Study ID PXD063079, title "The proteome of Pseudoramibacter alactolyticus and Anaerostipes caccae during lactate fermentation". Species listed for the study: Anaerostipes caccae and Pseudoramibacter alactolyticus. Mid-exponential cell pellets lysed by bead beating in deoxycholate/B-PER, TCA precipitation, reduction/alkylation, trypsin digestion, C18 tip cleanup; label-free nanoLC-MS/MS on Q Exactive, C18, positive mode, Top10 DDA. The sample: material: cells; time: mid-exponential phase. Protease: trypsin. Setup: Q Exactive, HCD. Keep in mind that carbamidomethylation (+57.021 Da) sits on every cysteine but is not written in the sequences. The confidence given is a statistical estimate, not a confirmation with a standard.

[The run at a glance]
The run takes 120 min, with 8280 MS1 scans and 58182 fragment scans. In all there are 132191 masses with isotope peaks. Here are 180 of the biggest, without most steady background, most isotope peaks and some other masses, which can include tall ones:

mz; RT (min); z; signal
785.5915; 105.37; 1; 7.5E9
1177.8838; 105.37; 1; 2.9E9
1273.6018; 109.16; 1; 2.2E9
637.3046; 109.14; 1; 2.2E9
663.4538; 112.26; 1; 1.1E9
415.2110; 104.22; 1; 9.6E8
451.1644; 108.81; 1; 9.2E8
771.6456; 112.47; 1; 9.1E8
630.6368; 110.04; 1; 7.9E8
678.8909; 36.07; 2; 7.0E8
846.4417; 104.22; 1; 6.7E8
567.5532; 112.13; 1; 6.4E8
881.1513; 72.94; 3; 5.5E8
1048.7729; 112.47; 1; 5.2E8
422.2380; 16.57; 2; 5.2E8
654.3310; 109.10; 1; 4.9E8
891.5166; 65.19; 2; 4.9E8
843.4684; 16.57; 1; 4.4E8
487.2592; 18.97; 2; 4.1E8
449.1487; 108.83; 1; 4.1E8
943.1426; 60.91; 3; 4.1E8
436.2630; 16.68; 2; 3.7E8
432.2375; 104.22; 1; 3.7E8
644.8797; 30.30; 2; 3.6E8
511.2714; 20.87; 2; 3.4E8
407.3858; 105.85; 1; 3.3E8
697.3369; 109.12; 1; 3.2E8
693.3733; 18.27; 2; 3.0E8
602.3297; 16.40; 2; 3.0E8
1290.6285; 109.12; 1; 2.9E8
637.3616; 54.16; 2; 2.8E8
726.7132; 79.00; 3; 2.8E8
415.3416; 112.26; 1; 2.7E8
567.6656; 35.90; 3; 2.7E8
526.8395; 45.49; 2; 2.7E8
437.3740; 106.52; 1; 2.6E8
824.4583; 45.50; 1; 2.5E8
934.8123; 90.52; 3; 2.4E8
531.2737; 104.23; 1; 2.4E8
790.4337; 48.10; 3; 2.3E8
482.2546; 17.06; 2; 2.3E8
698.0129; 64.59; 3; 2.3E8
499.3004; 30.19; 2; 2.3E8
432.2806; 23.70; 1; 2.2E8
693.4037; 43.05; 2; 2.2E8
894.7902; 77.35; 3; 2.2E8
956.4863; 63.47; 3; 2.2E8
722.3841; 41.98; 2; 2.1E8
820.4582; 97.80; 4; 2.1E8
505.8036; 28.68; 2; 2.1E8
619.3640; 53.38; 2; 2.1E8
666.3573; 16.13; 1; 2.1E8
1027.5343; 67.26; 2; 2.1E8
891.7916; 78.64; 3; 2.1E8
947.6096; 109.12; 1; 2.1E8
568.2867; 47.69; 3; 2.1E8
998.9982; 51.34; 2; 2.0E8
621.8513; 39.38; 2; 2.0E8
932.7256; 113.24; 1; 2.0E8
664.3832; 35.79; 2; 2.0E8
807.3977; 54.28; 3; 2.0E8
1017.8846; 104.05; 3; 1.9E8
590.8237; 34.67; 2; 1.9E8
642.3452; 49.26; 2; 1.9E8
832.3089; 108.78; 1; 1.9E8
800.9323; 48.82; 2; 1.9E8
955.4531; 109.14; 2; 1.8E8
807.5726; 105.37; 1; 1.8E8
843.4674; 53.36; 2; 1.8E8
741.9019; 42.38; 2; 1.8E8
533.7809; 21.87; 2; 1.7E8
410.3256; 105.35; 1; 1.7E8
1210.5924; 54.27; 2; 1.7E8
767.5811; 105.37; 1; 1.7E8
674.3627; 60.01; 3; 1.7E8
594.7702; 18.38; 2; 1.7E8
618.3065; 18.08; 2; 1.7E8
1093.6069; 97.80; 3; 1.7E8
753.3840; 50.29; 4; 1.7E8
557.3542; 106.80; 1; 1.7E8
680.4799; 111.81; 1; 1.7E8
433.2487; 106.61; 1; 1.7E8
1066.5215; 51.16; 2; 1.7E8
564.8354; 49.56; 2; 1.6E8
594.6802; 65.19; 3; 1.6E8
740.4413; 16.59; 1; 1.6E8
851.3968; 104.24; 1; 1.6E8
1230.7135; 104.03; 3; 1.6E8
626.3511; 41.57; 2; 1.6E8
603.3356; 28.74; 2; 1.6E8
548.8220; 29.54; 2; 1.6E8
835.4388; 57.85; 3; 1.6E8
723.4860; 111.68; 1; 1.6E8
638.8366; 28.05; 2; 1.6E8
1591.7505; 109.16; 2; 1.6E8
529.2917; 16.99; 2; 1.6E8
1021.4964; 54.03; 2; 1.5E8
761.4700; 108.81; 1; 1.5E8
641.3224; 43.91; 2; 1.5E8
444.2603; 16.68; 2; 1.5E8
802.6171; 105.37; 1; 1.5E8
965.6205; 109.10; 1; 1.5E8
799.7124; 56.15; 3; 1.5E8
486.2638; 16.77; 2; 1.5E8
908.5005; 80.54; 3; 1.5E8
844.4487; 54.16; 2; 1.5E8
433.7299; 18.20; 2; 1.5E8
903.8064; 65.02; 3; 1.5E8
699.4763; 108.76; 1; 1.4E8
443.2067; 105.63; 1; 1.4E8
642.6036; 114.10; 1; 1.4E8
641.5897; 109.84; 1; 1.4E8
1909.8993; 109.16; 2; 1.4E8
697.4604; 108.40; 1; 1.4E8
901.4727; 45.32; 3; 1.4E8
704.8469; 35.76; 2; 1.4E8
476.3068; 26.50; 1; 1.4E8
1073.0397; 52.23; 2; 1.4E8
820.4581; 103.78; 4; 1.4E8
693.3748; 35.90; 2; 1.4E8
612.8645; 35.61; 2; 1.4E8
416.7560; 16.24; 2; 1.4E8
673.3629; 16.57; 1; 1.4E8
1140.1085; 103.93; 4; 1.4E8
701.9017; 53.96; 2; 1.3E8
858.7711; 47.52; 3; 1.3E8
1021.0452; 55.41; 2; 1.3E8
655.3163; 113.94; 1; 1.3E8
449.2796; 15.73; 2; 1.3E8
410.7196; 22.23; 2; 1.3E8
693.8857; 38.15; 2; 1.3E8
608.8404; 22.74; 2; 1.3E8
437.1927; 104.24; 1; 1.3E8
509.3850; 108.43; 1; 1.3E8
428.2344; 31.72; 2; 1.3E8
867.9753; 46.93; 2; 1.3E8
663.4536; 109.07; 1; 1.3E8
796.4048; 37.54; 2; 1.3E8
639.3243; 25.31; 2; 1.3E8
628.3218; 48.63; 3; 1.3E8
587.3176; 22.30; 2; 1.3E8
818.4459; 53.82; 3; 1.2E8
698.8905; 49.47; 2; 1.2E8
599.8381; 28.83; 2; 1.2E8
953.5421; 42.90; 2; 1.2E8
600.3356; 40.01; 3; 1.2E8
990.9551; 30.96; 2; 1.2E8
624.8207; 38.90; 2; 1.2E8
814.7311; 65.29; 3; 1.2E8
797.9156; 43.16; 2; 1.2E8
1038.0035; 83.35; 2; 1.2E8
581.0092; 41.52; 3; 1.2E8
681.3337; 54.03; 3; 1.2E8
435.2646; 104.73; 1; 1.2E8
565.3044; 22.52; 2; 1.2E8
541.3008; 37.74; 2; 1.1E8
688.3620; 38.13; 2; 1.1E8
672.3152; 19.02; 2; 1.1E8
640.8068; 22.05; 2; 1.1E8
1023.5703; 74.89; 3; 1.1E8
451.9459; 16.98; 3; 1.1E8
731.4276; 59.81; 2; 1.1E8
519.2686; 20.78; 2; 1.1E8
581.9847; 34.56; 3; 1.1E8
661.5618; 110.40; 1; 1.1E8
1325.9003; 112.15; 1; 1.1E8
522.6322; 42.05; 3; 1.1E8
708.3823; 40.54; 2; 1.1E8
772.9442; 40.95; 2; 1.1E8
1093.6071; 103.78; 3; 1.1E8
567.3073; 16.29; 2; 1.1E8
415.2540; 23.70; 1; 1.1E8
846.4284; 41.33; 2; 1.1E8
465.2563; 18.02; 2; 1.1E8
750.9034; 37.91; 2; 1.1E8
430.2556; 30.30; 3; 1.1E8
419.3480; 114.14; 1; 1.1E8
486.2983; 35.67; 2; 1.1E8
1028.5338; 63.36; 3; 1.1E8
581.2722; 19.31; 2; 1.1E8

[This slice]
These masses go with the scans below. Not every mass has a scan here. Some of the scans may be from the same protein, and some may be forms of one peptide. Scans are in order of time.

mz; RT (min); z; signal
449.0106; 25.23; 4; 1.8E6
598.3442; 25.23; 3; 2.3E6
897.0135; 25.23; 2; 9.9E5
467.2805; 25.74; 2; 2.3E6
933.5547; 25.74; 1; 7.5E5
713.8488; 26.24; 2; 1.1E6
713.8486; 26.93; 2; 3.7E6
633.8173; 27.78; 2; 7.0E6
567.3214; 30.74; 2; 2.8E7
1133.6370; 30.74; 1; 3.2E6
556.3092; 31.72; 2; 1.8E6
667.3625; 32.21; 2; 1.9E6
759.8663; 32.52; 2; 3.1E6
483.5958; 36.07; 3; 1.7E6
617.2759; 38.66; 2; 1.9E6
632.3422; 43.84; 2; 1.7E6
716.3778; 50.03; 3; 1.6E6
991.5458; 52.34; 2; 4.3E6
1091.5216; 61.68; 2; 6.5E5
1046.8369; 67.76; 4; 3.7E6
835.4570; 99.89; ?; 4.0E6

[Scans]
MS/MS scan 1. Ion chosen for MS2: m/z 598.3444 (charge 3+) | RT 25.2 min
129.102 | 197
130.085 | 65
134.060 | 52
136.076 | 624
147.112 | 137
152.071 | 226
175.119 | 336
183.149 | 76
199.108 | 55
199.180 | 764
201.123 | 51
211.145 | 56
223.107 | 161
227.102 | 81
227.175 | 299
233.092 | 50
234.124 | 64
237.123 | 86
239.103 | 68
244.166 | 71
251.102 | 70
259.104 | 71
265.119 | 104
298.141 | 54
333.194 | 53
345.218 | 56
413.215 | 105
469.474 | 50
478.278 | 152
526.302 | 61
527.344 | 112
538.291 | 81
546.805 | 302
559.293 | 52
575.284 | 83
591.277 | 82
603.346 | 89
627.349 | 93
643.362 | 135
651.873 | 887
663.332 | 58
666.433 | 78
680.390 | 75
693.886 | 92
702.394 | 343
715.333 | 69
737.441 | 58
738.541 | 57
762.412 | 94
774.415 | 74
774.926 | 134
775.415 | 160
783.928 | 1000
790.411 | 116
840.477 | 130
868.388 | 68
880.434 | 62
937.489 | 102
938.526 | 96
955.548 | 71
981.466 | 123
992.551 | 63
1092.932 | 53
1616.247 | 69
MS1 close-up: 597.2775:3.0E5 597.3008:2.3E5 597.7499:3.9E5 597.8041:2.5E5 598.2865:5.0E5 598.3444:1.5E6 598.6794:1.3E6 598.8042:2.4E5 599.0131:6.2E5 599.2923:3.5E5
Suggested sequence: IIYTPLHGSGNIPVRR (99%)
Source protein: phosphoglucomutase (alpha-D-glucose-1,6-bisphosphate-dependent) (HMP0721_1750, E6MIB5)
Peak assignments:
136.076 → immonium Y
175.119 → y1
183.149 → internal PL-CO
199.108 → internal TP
199.180 → a2
211.145 → internal PL
227.175 → b2
237.123 → internal YT-CO
259.104 → internal SGN
265.119 → internal YT
478.278 → y9++
527.344 → y4
538.291 → y10-NH3++
546.805 → y10++
603.346 → y11++
643.362 → y12-NH3++
651.873 → y12++
693.886 → y13-NH3++
702.394 → y13++
737.441 → y6-NH3
774.926 → y14-H2O++
775.415 → y14-NH3++
783.928 → y14++
840.477 → y15++
938.526 → y9-NH3
955.548 → y9

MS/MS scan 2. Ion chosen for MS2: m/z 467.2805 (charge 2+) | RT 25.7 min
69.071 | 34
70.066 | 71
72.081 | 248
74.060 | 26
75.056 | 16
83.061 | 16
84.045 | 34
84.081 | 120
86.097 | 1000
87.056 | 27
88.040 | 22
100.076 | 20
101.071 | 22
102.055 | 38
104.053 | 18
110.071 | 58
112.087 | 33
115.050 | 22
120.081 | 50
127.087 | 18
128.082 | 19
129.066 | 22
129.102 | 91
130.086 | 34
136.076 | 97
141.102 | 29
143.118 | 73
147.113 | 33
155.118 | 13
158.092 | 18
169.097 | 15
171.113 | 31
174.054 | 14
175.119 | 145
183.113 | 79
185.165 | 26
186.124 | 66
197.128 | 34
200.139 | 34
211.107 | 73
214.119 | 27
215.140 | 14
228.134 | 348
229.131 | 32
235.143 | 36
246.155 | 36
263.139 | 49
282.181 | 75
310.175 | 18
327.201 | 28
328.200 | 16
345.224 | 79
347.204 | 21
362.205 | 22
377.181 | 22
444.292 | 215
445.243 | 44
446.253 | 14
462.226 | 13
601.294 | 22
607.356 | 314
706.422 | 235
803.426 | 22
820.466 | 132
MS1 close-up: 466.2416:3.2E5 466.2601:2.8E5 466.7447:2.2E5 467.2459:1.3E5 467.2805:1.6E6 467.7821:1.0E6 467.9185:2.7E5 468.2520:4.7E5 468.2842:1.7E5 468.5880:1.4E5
Suggested sequence: INVYVVAR (99%)
Source protein: phosphoglucomutase (alpha-D-glucose-1,6-bisphosphate-dependent) (HMP0721_1750, E6MIB5)
Peak assignments:
72.081 → immonium V
86.097 → immonium L/I
87.056 → immonium N
112.087 → immonium R-NH3
136.076 → immonium Y
143.118 → internal VA-CO
158.092 → y1-NH3
171.113 → internal VA
175.119 → y1
186.124 → internal NV-CO
200.139 → a2
211.107 → b2-NH3
214.119 → internal NV
228.134 → b2
229.131 → y2-NH3
235.143 → internal VY-CO
246.155 → y2
263.139 → internal VY
310.175 → b3-NH3
327.201 → b3
328.200 → y3-NH3
345.224 → y3
362.205 → internal VYV
377.181 → internal NVY
444.292 → y4
607.356 → y5
706.422 → y6
820.466 → y7

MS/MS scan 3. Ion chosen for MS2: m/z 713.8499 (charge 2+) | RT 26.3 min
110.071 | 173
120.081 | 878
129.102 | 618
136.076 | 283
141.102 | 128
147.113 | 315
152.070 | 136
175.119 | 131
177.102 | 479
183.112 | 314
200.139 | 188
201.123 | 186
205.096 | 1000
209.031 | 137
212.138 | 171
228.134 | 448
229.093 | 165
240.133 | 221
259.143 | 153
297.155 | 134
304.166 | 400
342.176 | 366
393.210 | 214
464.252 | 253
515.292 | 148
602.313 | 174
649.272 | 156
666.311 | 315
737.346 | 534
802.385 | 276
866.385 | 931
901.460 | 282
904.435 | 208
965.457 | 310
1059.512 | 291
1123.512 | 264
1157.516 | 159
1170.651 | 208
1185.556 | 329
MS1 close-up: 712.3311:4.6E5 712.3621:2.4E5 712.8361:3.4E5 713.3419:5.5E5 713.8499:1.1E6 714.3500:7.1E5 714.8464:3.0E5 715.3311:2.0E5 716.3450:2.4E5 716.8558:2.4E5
Suggested sequence: GFVGTVEASDAM[+15.9949]VK (99%)
Source protein: a variant or close relative of BMC domain protein (HMP0721_1629, E6MI96)
Peak assignments:
120.081 → immonium F
129.102 → y1-H2O
147.113 → y1
177.102 → a2
183.112 → internal TV-H2O
201.123 → internal TV
205.096 → b2
304.166 → b3
393.210 → y3
464.252 → y4
602.313 → y6-CH4SO
666.311 → y6
737.346 → y7
802.385 → y8-CH4SO
866.385 → y8
901.460 → y9-CH4SO
965.457 → y9
1123.512 → y11

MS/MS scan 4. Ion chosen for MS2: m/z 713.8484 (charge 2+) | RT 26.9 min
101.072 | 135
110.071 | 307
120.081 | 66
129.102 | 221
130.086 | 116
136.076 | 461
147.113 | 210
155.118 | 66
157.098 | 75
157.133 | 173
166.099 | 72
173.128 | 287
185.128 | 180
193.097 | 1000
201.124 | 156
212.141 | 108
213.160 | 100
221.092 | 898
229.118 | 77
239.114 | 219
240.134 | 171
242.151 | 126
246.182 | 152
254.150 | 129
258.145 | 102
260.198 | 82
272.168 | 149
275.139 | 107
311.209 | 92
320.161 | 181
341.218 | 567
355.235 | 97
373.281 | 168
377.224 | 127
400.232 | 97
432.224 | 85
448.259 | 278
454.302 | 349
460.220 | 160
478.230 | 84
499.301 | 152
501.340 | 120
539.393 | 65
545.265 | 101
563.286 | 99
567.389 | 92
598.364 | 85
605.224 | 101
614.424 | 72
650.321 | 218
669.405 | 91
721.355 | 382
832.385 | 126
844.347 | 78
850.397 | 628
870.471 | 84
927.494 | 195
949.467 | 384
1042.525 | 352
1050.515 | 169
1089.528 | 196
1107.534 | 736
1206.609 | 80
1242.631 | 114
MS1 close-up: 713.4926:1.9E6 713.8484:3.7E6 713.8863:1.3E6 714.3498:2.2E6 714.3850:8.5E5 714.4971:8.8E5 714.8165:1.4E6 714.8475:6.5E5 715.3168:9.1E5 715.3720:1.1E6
Suggested sequence: GYVGTVEASDAMVK (99%)
Source protein: BMC domain protein (HMP0721_1629, E6MI96)
Peak assignments:
129.102 → y1-H2O
130.086 → y1-NH3
136.076 → immonium Y
147.113 → y1
157.098 → internal VG
173.128 → internal TV-CO
193.097 → a2
201.124 → internal TV
221.092 → b2
229.118 → internal VE
240.134 → internal VGT-H2O
246.182 → y2
258.145 → internal VGT
320.161 → b3
377.224 → y3
448.259 → y4
460.220 → b5-H2O
478.230 → b5
563.286 → y5
650.321 → y6
721.355 → y7
832.385 → y8-H2O
850.397 → y8
949.467 → y9
1050.515 → y10
1089.528 → y11-H2O
1107.534 → y11
1206.609 → y12
Likely co-fragmented peptide: ALSIDGSNAVVQPR, 2+, precursor 713.89. Ions: b2 185.128, y3 400.232, y4 499.301, y5 598.364, y6 669.405, y10 1042.525

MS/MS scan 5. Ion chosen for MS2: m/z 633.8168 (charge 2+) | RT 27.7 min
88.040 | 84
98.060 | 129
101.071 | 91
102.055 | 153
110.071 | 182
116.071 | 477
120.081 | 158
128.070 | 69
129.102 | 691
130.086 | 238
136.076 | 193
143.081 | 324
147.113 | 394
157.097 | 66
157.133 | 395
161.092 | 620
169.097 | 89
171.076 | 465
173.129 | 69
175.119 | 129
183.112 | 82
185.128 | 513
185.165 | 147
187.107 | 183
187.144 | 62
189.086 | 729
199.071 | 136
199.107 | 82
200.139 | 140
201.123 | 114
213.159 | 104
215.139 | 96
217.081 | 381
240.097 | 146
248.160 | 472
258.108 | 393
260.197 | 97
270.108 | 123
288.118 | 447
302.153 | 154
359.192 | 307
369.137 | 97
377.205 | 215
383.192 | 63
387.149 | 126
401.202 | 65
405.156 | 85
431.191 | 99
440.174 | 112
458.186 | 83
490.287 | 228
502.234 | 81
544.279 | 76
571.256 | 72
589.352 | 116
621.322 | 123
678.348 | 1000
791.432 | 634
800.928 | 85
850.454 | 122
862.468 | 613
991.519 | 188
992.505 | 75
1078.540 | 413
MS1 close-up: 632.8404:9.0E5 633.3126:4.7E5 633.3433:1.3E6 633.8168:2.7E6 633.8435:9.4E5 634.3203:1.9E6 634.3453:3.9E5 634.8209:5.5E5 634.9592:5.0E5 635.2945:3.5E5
Suggested sequence: STSEALGMIETK (99%)
Source protein: BMC domain protein (HMP0721_1629, E6MI96)
Peak assignments:
102.055 → immonium E
129.102 → y1-H2O
130.086 → y1-NH3
147.113 → y1
157.133 → internal AL-CO
161.092 → a2
171.076 → b2-H2O
185.128 → internal AL
189.086 → b2
199.071 → internal SE-H2O
217.081 → internal SE
248.160 → y2
258.108 → b3-H2O
270.108 → internal SEA-H2O
288.118 → internal SEA
302.153 → internal LGM
359.192 → y3-H2O
377.205 → y3
387.149 → b4-H2O
401.202 → internal SEAL
405.156 → b4
458.186 → b5-H2O
490.287 → y4
621.322 → y5
678.348 → y6
791.432 → y7
862.468 → y8
991.519 → y9
1078.540 → y10

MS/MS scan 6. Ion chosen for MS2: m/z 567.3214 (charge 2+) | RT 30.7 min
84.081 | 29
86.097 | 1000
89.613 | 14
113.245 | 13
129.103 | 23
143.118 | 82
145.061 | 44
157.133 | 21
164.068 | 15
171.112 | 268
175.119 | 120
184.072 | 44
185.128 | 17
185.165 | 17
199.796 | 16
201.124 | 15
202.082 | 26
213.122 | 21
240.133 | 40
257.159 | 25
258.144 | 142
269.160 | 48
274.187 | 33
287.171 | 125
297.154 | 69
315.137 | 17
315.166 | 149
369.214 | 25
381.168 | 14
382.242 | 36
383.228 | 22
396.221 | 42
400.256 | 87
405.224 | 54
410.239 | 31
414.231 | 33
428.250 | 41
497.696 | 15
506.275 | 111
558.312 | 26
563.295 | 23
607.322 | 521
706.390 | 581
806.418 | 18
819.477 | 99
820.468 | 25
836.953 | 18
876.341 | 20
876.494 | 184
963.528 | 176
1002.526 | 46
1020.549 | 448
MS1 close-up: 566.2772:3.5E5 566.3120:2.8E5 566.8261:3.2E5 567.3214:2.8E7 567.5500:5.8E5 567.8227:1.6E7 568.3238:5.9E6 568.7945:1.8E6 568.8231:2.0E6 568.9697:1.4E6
Suggested sequence: IGSGLVTTMVR (99%)
Source protein: BMC domain protein (HMP0721_1629, E6MI96)
Peak assignments:
86.097 → immonium L/I
143.118 → a2
145.061 → internal GS
171.112 → b2
175.119 → y1
184.072 → internal GSG-H2O
201.124 → internal VT
202.082 → internal GSG
240.133 → b3-H2O
257.159 → y2-NH3
258.144 → b3
274.187 → y2
287.171 → a4
297.154 → b4-H2O
315.166 → b4
400.256 → a5
405.224 → y3
410.239 → y7++
428.250 → b5
506.275 → y4
558.312 → parent-H2O++
607.322 → y5
706.390 → y6
819.477 → y7
876.494 → y8
963.528 → y9
1020.549 → y10

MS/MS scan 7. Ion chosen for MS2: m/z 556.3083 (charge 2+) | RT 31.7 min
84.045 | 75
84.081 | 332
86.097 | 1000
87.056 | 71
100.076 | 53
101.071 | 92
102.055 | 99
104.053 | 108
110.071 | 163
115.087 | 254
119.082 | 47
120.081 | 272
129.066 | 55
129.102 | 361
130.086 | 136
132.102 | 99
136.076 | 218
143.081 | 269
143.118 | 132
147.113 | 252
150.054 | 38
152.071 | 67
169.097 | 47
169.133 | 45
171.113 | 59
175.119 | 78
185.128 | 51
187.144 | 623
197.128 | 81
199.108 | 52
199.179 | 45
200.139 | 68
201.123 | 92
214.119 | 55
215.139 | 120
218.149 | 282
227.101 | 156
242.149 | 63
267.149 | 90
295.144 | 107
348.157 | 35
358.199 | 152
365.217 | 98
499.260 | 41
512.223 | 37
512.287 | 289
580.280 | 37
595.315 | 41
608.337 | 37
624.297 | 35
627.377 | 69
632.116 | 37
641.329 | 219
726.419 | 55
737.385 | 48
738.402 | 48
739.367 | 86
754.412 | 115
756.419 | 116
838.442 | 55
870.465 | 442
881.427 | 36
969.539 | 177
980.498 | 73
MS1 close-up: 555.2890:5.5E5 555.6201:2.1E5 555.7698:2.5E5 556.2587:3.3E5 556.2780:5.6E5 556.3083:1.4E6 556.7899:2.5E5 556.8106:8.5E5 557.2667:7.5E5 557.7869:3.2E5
Suggested sequence: AAVNERLPEL (99%)
Source protein: phosphoglucomutase (alpha-D-glucose-1,6-bisphosphate-dependent) (HMP0721_1750, E6MIB5)
Peak assignments:
84.045 → immonium E-H2O
86.097 → immonium L/I
87.056 → immonium N
102.055 → immonium E
115.087 → a2
132.102 → y1
143.081 → b2
242.149 → b3
358.199 → y3
499.260 → internal VNER
512.287 → y9-NH3++
627.377 → y5
641.329 → b6
726.419 → a7
737.385 → b7-NH3
738.402 → y6-H2O
754.412 → b7
756.419 → y6
870.465 → y7
969.539 → y8
980.498 → b9

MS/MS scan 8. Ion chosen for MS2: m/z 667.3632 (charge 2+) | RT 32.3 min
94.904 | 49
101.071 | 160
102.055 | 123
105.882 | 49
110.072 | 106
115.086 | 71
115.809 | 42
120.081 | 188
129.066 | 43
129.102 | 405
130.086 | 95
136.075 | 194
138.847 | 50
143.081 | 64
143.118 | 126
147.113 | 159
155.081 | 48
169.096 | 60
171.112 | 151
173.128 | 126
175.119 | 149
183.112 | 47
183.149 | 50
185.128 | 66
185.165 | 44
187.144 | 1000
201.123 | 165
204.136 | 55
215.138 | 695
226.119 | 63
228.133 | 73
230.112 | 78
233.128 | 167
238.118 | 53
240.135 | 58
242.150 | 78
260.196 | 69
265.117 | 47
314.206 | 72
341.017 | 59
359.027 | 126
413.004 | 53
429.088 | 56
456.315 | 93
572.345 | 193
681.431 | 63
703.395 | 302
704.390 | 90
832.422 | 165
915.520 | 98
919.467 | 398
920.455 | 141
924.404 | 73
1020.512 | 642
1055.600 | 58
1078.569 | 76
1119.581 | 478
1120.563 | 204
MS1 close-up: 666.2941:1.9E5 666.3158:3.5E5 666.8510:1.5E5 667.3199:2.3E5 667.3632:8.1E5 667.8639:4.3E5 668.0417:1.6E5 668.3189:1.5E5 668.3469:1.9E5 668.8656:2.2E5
Suggested sequence: TIVTSEMGGVIAR (99%)
Source protein: phosphoglucomutase (alpha-D-glucose-1,6-bisphosphate-dependent) (HMP0721_1750, E6MIB5)
Peak assignments:
102.055 → immonium E
173.128 → internal VT-CO
175.119 → y1
183.112 → internal VT-H2O
185.128 → internal IA
187.144 → a2
201.123 → internal VT
215.138 → b2
314.206 → b3
572.345 → y6
703.395 → y7
919.467 → y9
1020.512 → y10
1119.581 → y11

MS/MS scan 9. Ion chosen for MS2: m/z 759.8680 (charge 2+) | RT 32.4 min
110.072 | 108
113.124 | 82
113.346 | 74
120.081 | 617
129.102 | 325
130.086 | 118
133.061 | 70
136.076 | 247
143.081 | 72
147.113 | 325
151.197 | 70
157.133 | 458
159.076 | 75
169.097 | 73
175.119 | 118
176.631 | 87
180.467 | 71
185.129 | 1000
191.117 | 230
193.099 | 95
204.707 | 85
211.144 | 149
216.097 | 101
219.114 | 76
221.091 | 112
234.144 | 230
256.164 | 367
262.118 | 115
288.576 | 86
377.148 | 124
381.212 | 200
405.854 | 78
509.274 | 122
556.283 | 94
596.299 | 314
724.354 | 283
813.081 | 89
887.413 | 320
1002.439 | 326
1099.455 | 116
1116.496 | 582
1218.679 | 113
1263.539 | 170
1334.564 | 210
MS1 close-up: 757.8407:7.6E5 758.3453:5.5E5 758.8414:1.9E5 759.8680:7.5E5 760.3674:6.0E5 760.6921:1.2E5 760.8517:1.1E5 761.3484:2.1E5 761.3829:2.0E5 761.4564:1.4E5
Suggested sequence: LAAFNDYQSQFSK (99%)
Source protein: phosphoglucomutase (alpha-D-glucose-1,6-bisphosphate-dependent) (HMP0721_1750, E6MIB5)
Peak assignments:
120.081 → immonium F
129.102 → y1-H2O
130.086 → y1-NH3
136.076 → immonium Y
143.081 → internal AA
147.113 → y1
157.133 → a2
185.129 → b2
191.117 → internal AF-CO
216.097 → internal QS
219.114 → internal AF
234.144 → y2
256.164 → b3
262.118 → internal FN
381.212 → y3
509.274 → y4
596.299 → y5
724.354 → y6
887.413 → y7
1002.439 → y8
1099.455 → y9-NH3
1116.496 → y9
1263.539 → y10

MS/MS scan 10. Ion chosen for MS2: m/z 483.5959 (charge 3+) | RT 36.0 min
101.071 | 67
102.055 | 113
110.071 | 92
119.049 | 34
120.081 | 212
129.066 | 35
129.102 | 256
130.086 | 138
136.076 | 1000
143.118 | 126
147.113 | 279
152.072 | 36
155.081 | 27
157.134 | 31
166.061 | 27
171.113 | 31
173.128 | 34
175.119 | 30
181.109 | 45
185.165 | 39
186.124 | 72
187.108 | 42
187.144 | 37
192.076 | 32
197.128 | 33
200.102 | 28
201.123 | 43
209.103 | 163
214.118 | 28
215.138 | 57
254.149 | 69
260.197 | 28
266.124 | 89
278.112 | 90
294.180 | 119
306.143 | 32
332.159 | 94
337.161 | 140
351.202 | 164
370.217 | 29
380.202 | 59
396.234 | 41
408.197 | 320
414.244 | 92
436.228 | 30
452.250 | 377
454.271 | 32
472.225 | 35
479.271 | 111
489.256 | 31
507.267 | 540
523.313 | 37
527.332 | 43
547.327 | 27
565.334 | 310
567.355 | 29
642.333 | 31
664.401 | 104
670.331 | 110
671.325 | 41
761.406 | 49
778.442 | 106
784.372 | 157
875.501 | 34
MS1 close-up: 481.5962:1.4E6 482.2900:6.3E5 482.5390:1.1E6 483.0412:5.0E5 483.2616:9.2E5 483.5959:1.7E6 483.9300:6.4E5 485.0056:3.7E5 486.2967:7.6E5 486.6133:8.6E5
Suggested sequence: AHGAAVYNVLTGFK at M+1 (99%)
Source protein: phosphoglucomutase (alpha-D-glucose-1,6-bisphosphate-dependent) (HMP0721_1750, E6MIB5)
Peak assignments:
101.071 → internal GA-CO
110.071 → immonium H
120.081 → immonium F
129.066 → internal GA
129.102 → y1-H2O
130.086 → y1-NH3
136.076 → immonium Y
143.118 → internal AV-CO
147.113 → y1
171.113 → internal AV
181.109 → a2
186.124 → internal NV-CO
187.144 → internal LT-CO
197.128 → internal LT-H2O
200.102 → internal GAA
209.103 → b2
214.118 → internal NV
215.138 → internal LT
266.124 → b3
278.112 → internal YN
294.180 → y2
306.143 → internal TGF
337.161 → b4
351.202 → y3
380.202 → a5
408.197 → b5
452.250 → y4
479.271 → a6
489.256 → b6-H2O
507.267 → b6
547.327 → y5-H2O
565.334 → y5
642.333 → b13-H2O++
664.401 → y6
670.331 → b7
778.442 → y7
784.372 → b8

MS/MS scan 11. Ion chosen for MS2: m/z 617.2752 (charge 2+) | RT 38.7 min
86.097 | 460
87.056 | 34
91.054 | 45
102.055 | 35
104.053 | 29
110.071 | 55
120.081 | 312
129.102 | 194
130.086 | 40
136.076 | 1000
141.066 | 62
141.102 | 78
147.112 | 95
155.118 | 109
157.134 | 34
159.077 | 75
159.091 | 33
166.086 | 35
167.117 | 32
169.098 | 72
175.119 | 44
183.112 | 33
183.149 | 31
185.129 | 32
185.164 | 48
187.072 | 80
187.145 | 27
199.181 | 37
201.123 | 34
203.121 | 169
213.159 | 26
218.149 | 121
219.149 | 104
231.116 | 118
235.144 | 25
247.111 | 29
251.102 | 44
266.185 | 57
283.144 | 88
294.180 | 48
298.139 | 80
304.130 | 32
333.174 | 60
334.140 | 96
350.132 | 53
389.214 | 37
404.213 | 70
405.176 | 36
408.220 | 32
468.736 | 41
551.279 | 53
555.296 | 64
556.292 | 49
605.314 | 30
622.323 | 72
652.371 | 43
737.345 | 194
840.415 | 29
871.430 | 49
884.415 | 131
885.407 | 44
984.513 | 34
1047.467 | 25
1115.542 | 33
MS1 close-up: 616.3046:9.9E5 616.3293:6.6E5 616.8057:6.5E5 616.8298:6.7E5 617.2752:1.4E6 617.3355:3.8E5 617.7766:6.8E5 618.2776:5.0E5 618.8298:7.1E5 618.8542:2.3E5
Suggested sequence: ADYFDAFADAK (99%)
Source protein: phosphoglucomutase (alpha-D-glucose-1,6-bisphosphate-dependent) (HMP0721_1750, E6MIB5)
Peak assignments:
120.081 → immonium F
129.102 → y1-H2O
130.086 → y1-NH3
136.076 → immonium Y
147.112 → y1
159.077 → a2
187.072 → b2
201.123 → y2-NH3
218.149 → y2
333.174 → y3
334.140 → internal FDA
350.132 → b3
404.213 → y4
405.176 → internal DAFA
551.279 → y5
622.323 → y6
737.345 → y7
884.415 → y8
1047.467 → y9

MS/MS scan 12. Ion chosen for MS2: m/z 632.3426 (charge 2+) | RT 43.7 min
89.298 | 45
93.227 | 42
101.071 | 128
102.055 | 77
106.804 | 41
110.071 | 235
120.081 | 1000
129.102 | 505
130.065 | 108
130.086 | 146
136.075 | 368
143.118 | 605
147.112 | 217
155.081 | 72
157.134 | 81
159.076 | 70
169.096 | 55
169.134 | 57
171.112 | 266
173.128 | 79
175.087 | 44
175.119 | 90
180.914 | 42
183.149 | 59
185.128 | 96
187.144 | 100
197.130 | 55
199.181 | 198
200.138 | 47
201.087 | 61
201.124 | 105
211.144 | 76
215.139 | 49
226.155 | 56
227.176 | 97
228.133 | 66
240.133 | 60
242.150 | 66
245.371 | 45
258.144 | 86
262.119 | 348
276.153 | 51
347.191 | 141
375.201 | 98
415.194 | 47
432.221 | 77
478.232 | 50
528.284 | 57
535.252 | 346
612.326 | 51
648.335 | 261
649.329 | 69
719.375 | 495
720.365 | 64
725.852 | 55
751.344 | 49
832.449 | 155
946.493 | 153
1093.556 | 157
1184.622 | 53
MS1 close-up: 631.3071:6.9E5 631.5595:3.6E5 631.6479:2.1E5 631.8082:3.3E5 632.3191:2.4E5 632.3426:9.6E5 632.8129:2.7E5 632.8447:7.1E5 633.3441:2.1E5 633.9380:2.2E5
Suggested sequence: AVFNIAIGMAEK (99%)
Source protein: phosphoglucomutase (alpha-D-glucose-1,6-bisphosphate-dependent) (HMP0721_1750, E6MIB5)
Peak assignments:
102.055 → immonium E
120.081 → immonium F
129.102 → y1-H2O
130.086 → y1-NH3
143.118 → a2
147.112 → y1
157.134 → internal IA-CO
171.112 → b2
185.128 → internal IA
200.138 → internal NI-CO
201.087 → internal AE
228.133 → internal NI
242.150 → internal AIG
258.144 → y2-H2O
262.119 → internal FN
276.153 → y2
347.191 → y3
375.201 → internal FNI
415.194 → b4-NH3
432.221 → b4
478.232 → y4
528.284 → b5-NH3
535.252 → y5
648.335 → y6
719.375 → y7
832.449 → y8
946.493 → y9
1093.556 → y10

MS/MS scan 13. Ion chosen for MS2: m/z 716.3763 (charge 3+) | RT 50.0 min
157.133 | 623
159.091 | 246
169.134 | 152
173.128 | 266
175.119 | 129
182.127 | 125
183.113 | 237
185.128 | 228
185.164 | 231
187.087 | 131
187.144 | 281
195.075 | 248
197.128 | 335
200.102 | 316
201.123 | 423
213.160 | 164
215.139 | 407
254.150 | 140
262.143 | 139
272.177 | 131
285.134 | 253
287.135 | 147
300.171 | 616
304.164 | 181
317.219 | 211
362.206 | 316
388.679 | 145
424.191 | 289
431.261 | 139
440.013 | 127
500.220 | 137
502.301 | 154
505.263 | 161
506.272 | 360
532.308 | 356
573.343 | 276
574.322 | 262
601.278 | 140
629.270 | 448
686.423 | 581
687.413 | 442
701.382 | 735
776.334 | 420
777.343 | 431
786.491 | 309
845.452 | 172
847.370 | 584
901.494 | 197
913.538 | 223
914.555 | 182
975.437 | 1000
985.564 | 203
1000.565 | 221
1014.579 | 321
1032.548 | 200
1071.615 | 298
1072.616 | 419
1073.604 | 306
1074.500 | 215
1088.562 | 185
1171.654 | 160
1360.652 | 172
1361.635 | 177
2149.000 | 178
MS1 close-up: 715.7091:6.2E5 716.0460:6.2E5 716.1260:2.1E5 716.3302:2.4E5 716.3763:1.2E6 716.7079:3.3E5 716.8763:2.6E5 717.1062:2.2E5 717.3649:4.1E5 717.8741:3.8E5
Suggested sequence: HFSQEFAQVSAQVLAANGIK at M+2 (95%); or HFSQEFAQVSAQ[+0.9840]VLAANGIK at M+1 (5%)
Either deamidation, or the instrument picked a heavier isotope.
Source protein: phosphoglucomutase (alpha-D-glucose-1,6-bisphosphate-dependent) (HMP0721_1750, E6MIB5)
Peak assignments (top candidate):
285.134 → b2
287.135 → internal SAQ
317.219 → y3
388.679 → b6++
424.191 → b7++
431.261 → y4
500.220 → b4
502.301 → y5
573.343 → y6
629.270 → b5
686.423 → y7
776.334 → b6
777.343 → b6 isotope
847.370 → b7
913.538 → y9
975.437 → b8
1071.615 → y11
1072.616 → y11 isotope
1074.500 → b9
1360.652 → b12

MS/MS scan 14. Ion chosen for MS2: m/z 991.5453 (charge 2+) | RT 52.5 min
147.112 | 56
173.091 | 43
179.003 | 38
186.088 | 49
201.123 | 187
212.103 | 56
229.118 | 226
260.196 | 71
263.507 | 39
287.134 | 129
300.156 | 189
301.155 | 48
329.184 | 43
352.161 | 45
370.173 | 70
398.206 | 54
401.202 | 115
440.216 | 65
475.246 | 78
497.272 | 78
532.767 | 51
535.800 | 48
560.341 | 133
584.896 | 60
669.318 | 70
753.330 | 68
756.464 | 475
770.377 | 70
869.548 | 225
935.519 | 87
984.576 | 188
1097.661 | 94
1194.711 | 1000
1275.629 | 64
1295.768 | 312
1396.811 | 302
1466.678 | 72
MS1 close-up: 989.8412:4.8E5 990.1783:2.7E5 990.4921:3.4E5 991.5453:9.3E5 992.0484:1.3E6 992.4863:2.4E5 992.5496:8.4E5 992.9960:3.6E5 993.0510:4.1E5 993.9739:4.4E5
Suggested sequence: DLATGQTTPLDLPVSNVLK (99%)
Source protein: phosphoglucomutase (alpha-D-glucose-1,6-bisphosphate-dependent) (HMP0721_1750, E6MIB5)
Peak assignments:
147.112 → y1
173.091 → internal AT
186.088 → internal GQ
201.123 → a2
229.118 → b2
260.196 → y2
287.134 → internal TGQ
300.156 → b3
398.206 → internal PVSN
401.202 → b4
440.216 → b5-H2O
497.272 → internal PVSNV
560.341 → y5
669.318 → b7-H2O
756.464 → y7
770.377 → b8-H2O
869.548 → y8
984.576 → y9
1097.661 → y10
1194.711 → y11
1295.768 → y12
1396.811 → y13

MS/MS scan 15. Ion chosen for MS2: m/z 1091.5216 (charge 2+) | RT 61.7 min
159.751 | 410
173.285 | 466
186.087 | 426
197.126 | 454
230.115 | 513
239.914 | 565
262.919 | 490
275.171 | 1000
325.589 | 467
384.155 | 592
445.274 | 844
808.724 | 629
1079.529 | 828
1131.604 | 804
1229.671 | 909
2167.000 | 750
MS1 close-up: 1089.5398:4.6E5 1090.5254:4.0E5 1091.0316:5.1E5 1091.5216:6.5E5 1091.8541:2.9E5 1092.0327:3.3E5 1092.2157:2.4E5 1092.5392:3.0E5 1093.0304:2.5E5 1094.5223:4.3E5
Suggested sequence: YGYFEEYVQSIELDGIAGK at M+1 (55%)
Source protein: phosphoglucomutase (alpha-D-glucose-1,6-bisphosphate-dependent) (HMP0721_1750, E6MIB5), if the peptide is right
Peak assignments:
275.171 → y3
384.155 → b3
445.274 → y5
1229.671 → y12

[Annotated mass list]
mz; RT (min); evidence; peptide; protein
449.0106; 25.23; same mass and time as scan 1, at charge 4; IIYTPLHGSGNIPVRR; phosphoglucomutase (alpha-D-glucose-1,6-bisphosphate-dependent) (E6MIB5)
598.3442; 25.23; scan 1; IIYTPLHGSGNIPVRR; phosphoglucomutase (alpha-D-glucose-1,6-bisphosphate-dependent) (E6MIB5)
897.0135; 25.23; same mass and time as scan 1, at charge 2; IIYTPLHGSGNIPVRR; phosphoglucomutase (alpha-D-glucose-1,6-bisphosphate-dependent) (E6MIB5)
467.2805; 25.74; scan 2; INVYVVAR; phosphoglucomutase (alpha-D-glucose-1,6-bisphosphate-dependent) (E6MIB5)
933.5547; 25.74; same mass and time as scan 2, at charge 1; INVYVVAR; phosphoglucomutase (alpha-D-glucose-1,6-bisphosphate-dependent) (E6MIB5)
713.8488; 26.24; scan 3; GFVGTVEASDAM[+15.9949]VK; a variant or close relative of BMC domain protein (E6MI96)
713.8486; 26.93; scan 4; GYVGTVEASDAMVK; BMC domain protein (E6MI96)
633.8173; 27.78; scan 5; STSEALGMIETK; BMC domain protein (E6MI96)
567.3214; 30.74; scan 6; IGSGLVTTMVR; BMC domain protein (E6MI96)
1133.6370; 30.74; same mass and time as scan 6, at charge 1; IGSGLVTTMVR; BMC domain protein (E6MI96)
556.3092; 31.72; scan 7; AAVNERLPEL; phosphoglucomutase (alpha-D-glucose-1,6-bisphosphate-dependent) (E6MIB5)
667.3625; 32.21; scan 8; TIVTSEMGGVIAR; phosphoglucomutase (alpha-D-glucose-1,6-bisphosphate-dependent) (E6MIB5)
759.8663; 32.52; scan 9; LAAFNDYQSQFSK; phosphoglucomutase (alpha-D-glucose-1,6-bisphosphate-dependent) (E6MIB5)
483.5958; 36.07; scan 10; AHGAAVYNVLTGFK at M+1; phosphoglucomutase (alpha-D-glucose-1,6-bisphosphate-dependent) (E6MIB5)
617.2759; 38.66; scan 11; ADYFDAFADAK; phosphoglucomutase (alpha-D-glucose-1,6-bisphosphate-dependent) (E6MIB5)
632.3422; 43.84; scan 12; AVFNIAIGMAEK; phosphoglucomutase (alpha-D-glucose-1,6-bisphosphate-dependent) (E6MIB5)
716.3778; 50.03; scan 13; HFSQEFAQVSAQVLAANGIK at M+2; phosphoglucomutase (alpha-D-glucose-1,6-bisphosphate-dependent) (E6MIB5)
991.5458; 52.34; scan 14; DLATGQTTPLDLPVSNVLK; phosphoglucomutase (alpha-D-glucose-1,6-bisphosphate-dependent) (E6MIB5)
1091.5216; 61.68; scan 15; YGYFEEYVQSIELDGIAGK at M+1 (uncertain); phosphoglucomutase (alpha-D-glucose-1,6-bisphosphate-dependent) (E6MIB5), if the peptide is right
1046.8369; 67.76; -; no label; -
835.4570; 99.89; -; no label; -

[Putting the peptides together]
- Scans 1, 2, 7, 8, 9, 10, 11, 12, 13 and 14: 10 peptides of phosphoglucomutase (alpha-D-glucose-1,6-bisphosphate-dependent) (HMP0721_1750, E6MIB5). These scans cover residues 59-66, 95-114, 224-239, 274-285, 343-369, 469-511 and 554-563 of its 563 residues. Scan 15 may belong here too.
- Scans 3, 4, 5 and 6: 4 peptides of BMC domain protein (HMP0721_1629, E6MI96) or of its close relatives.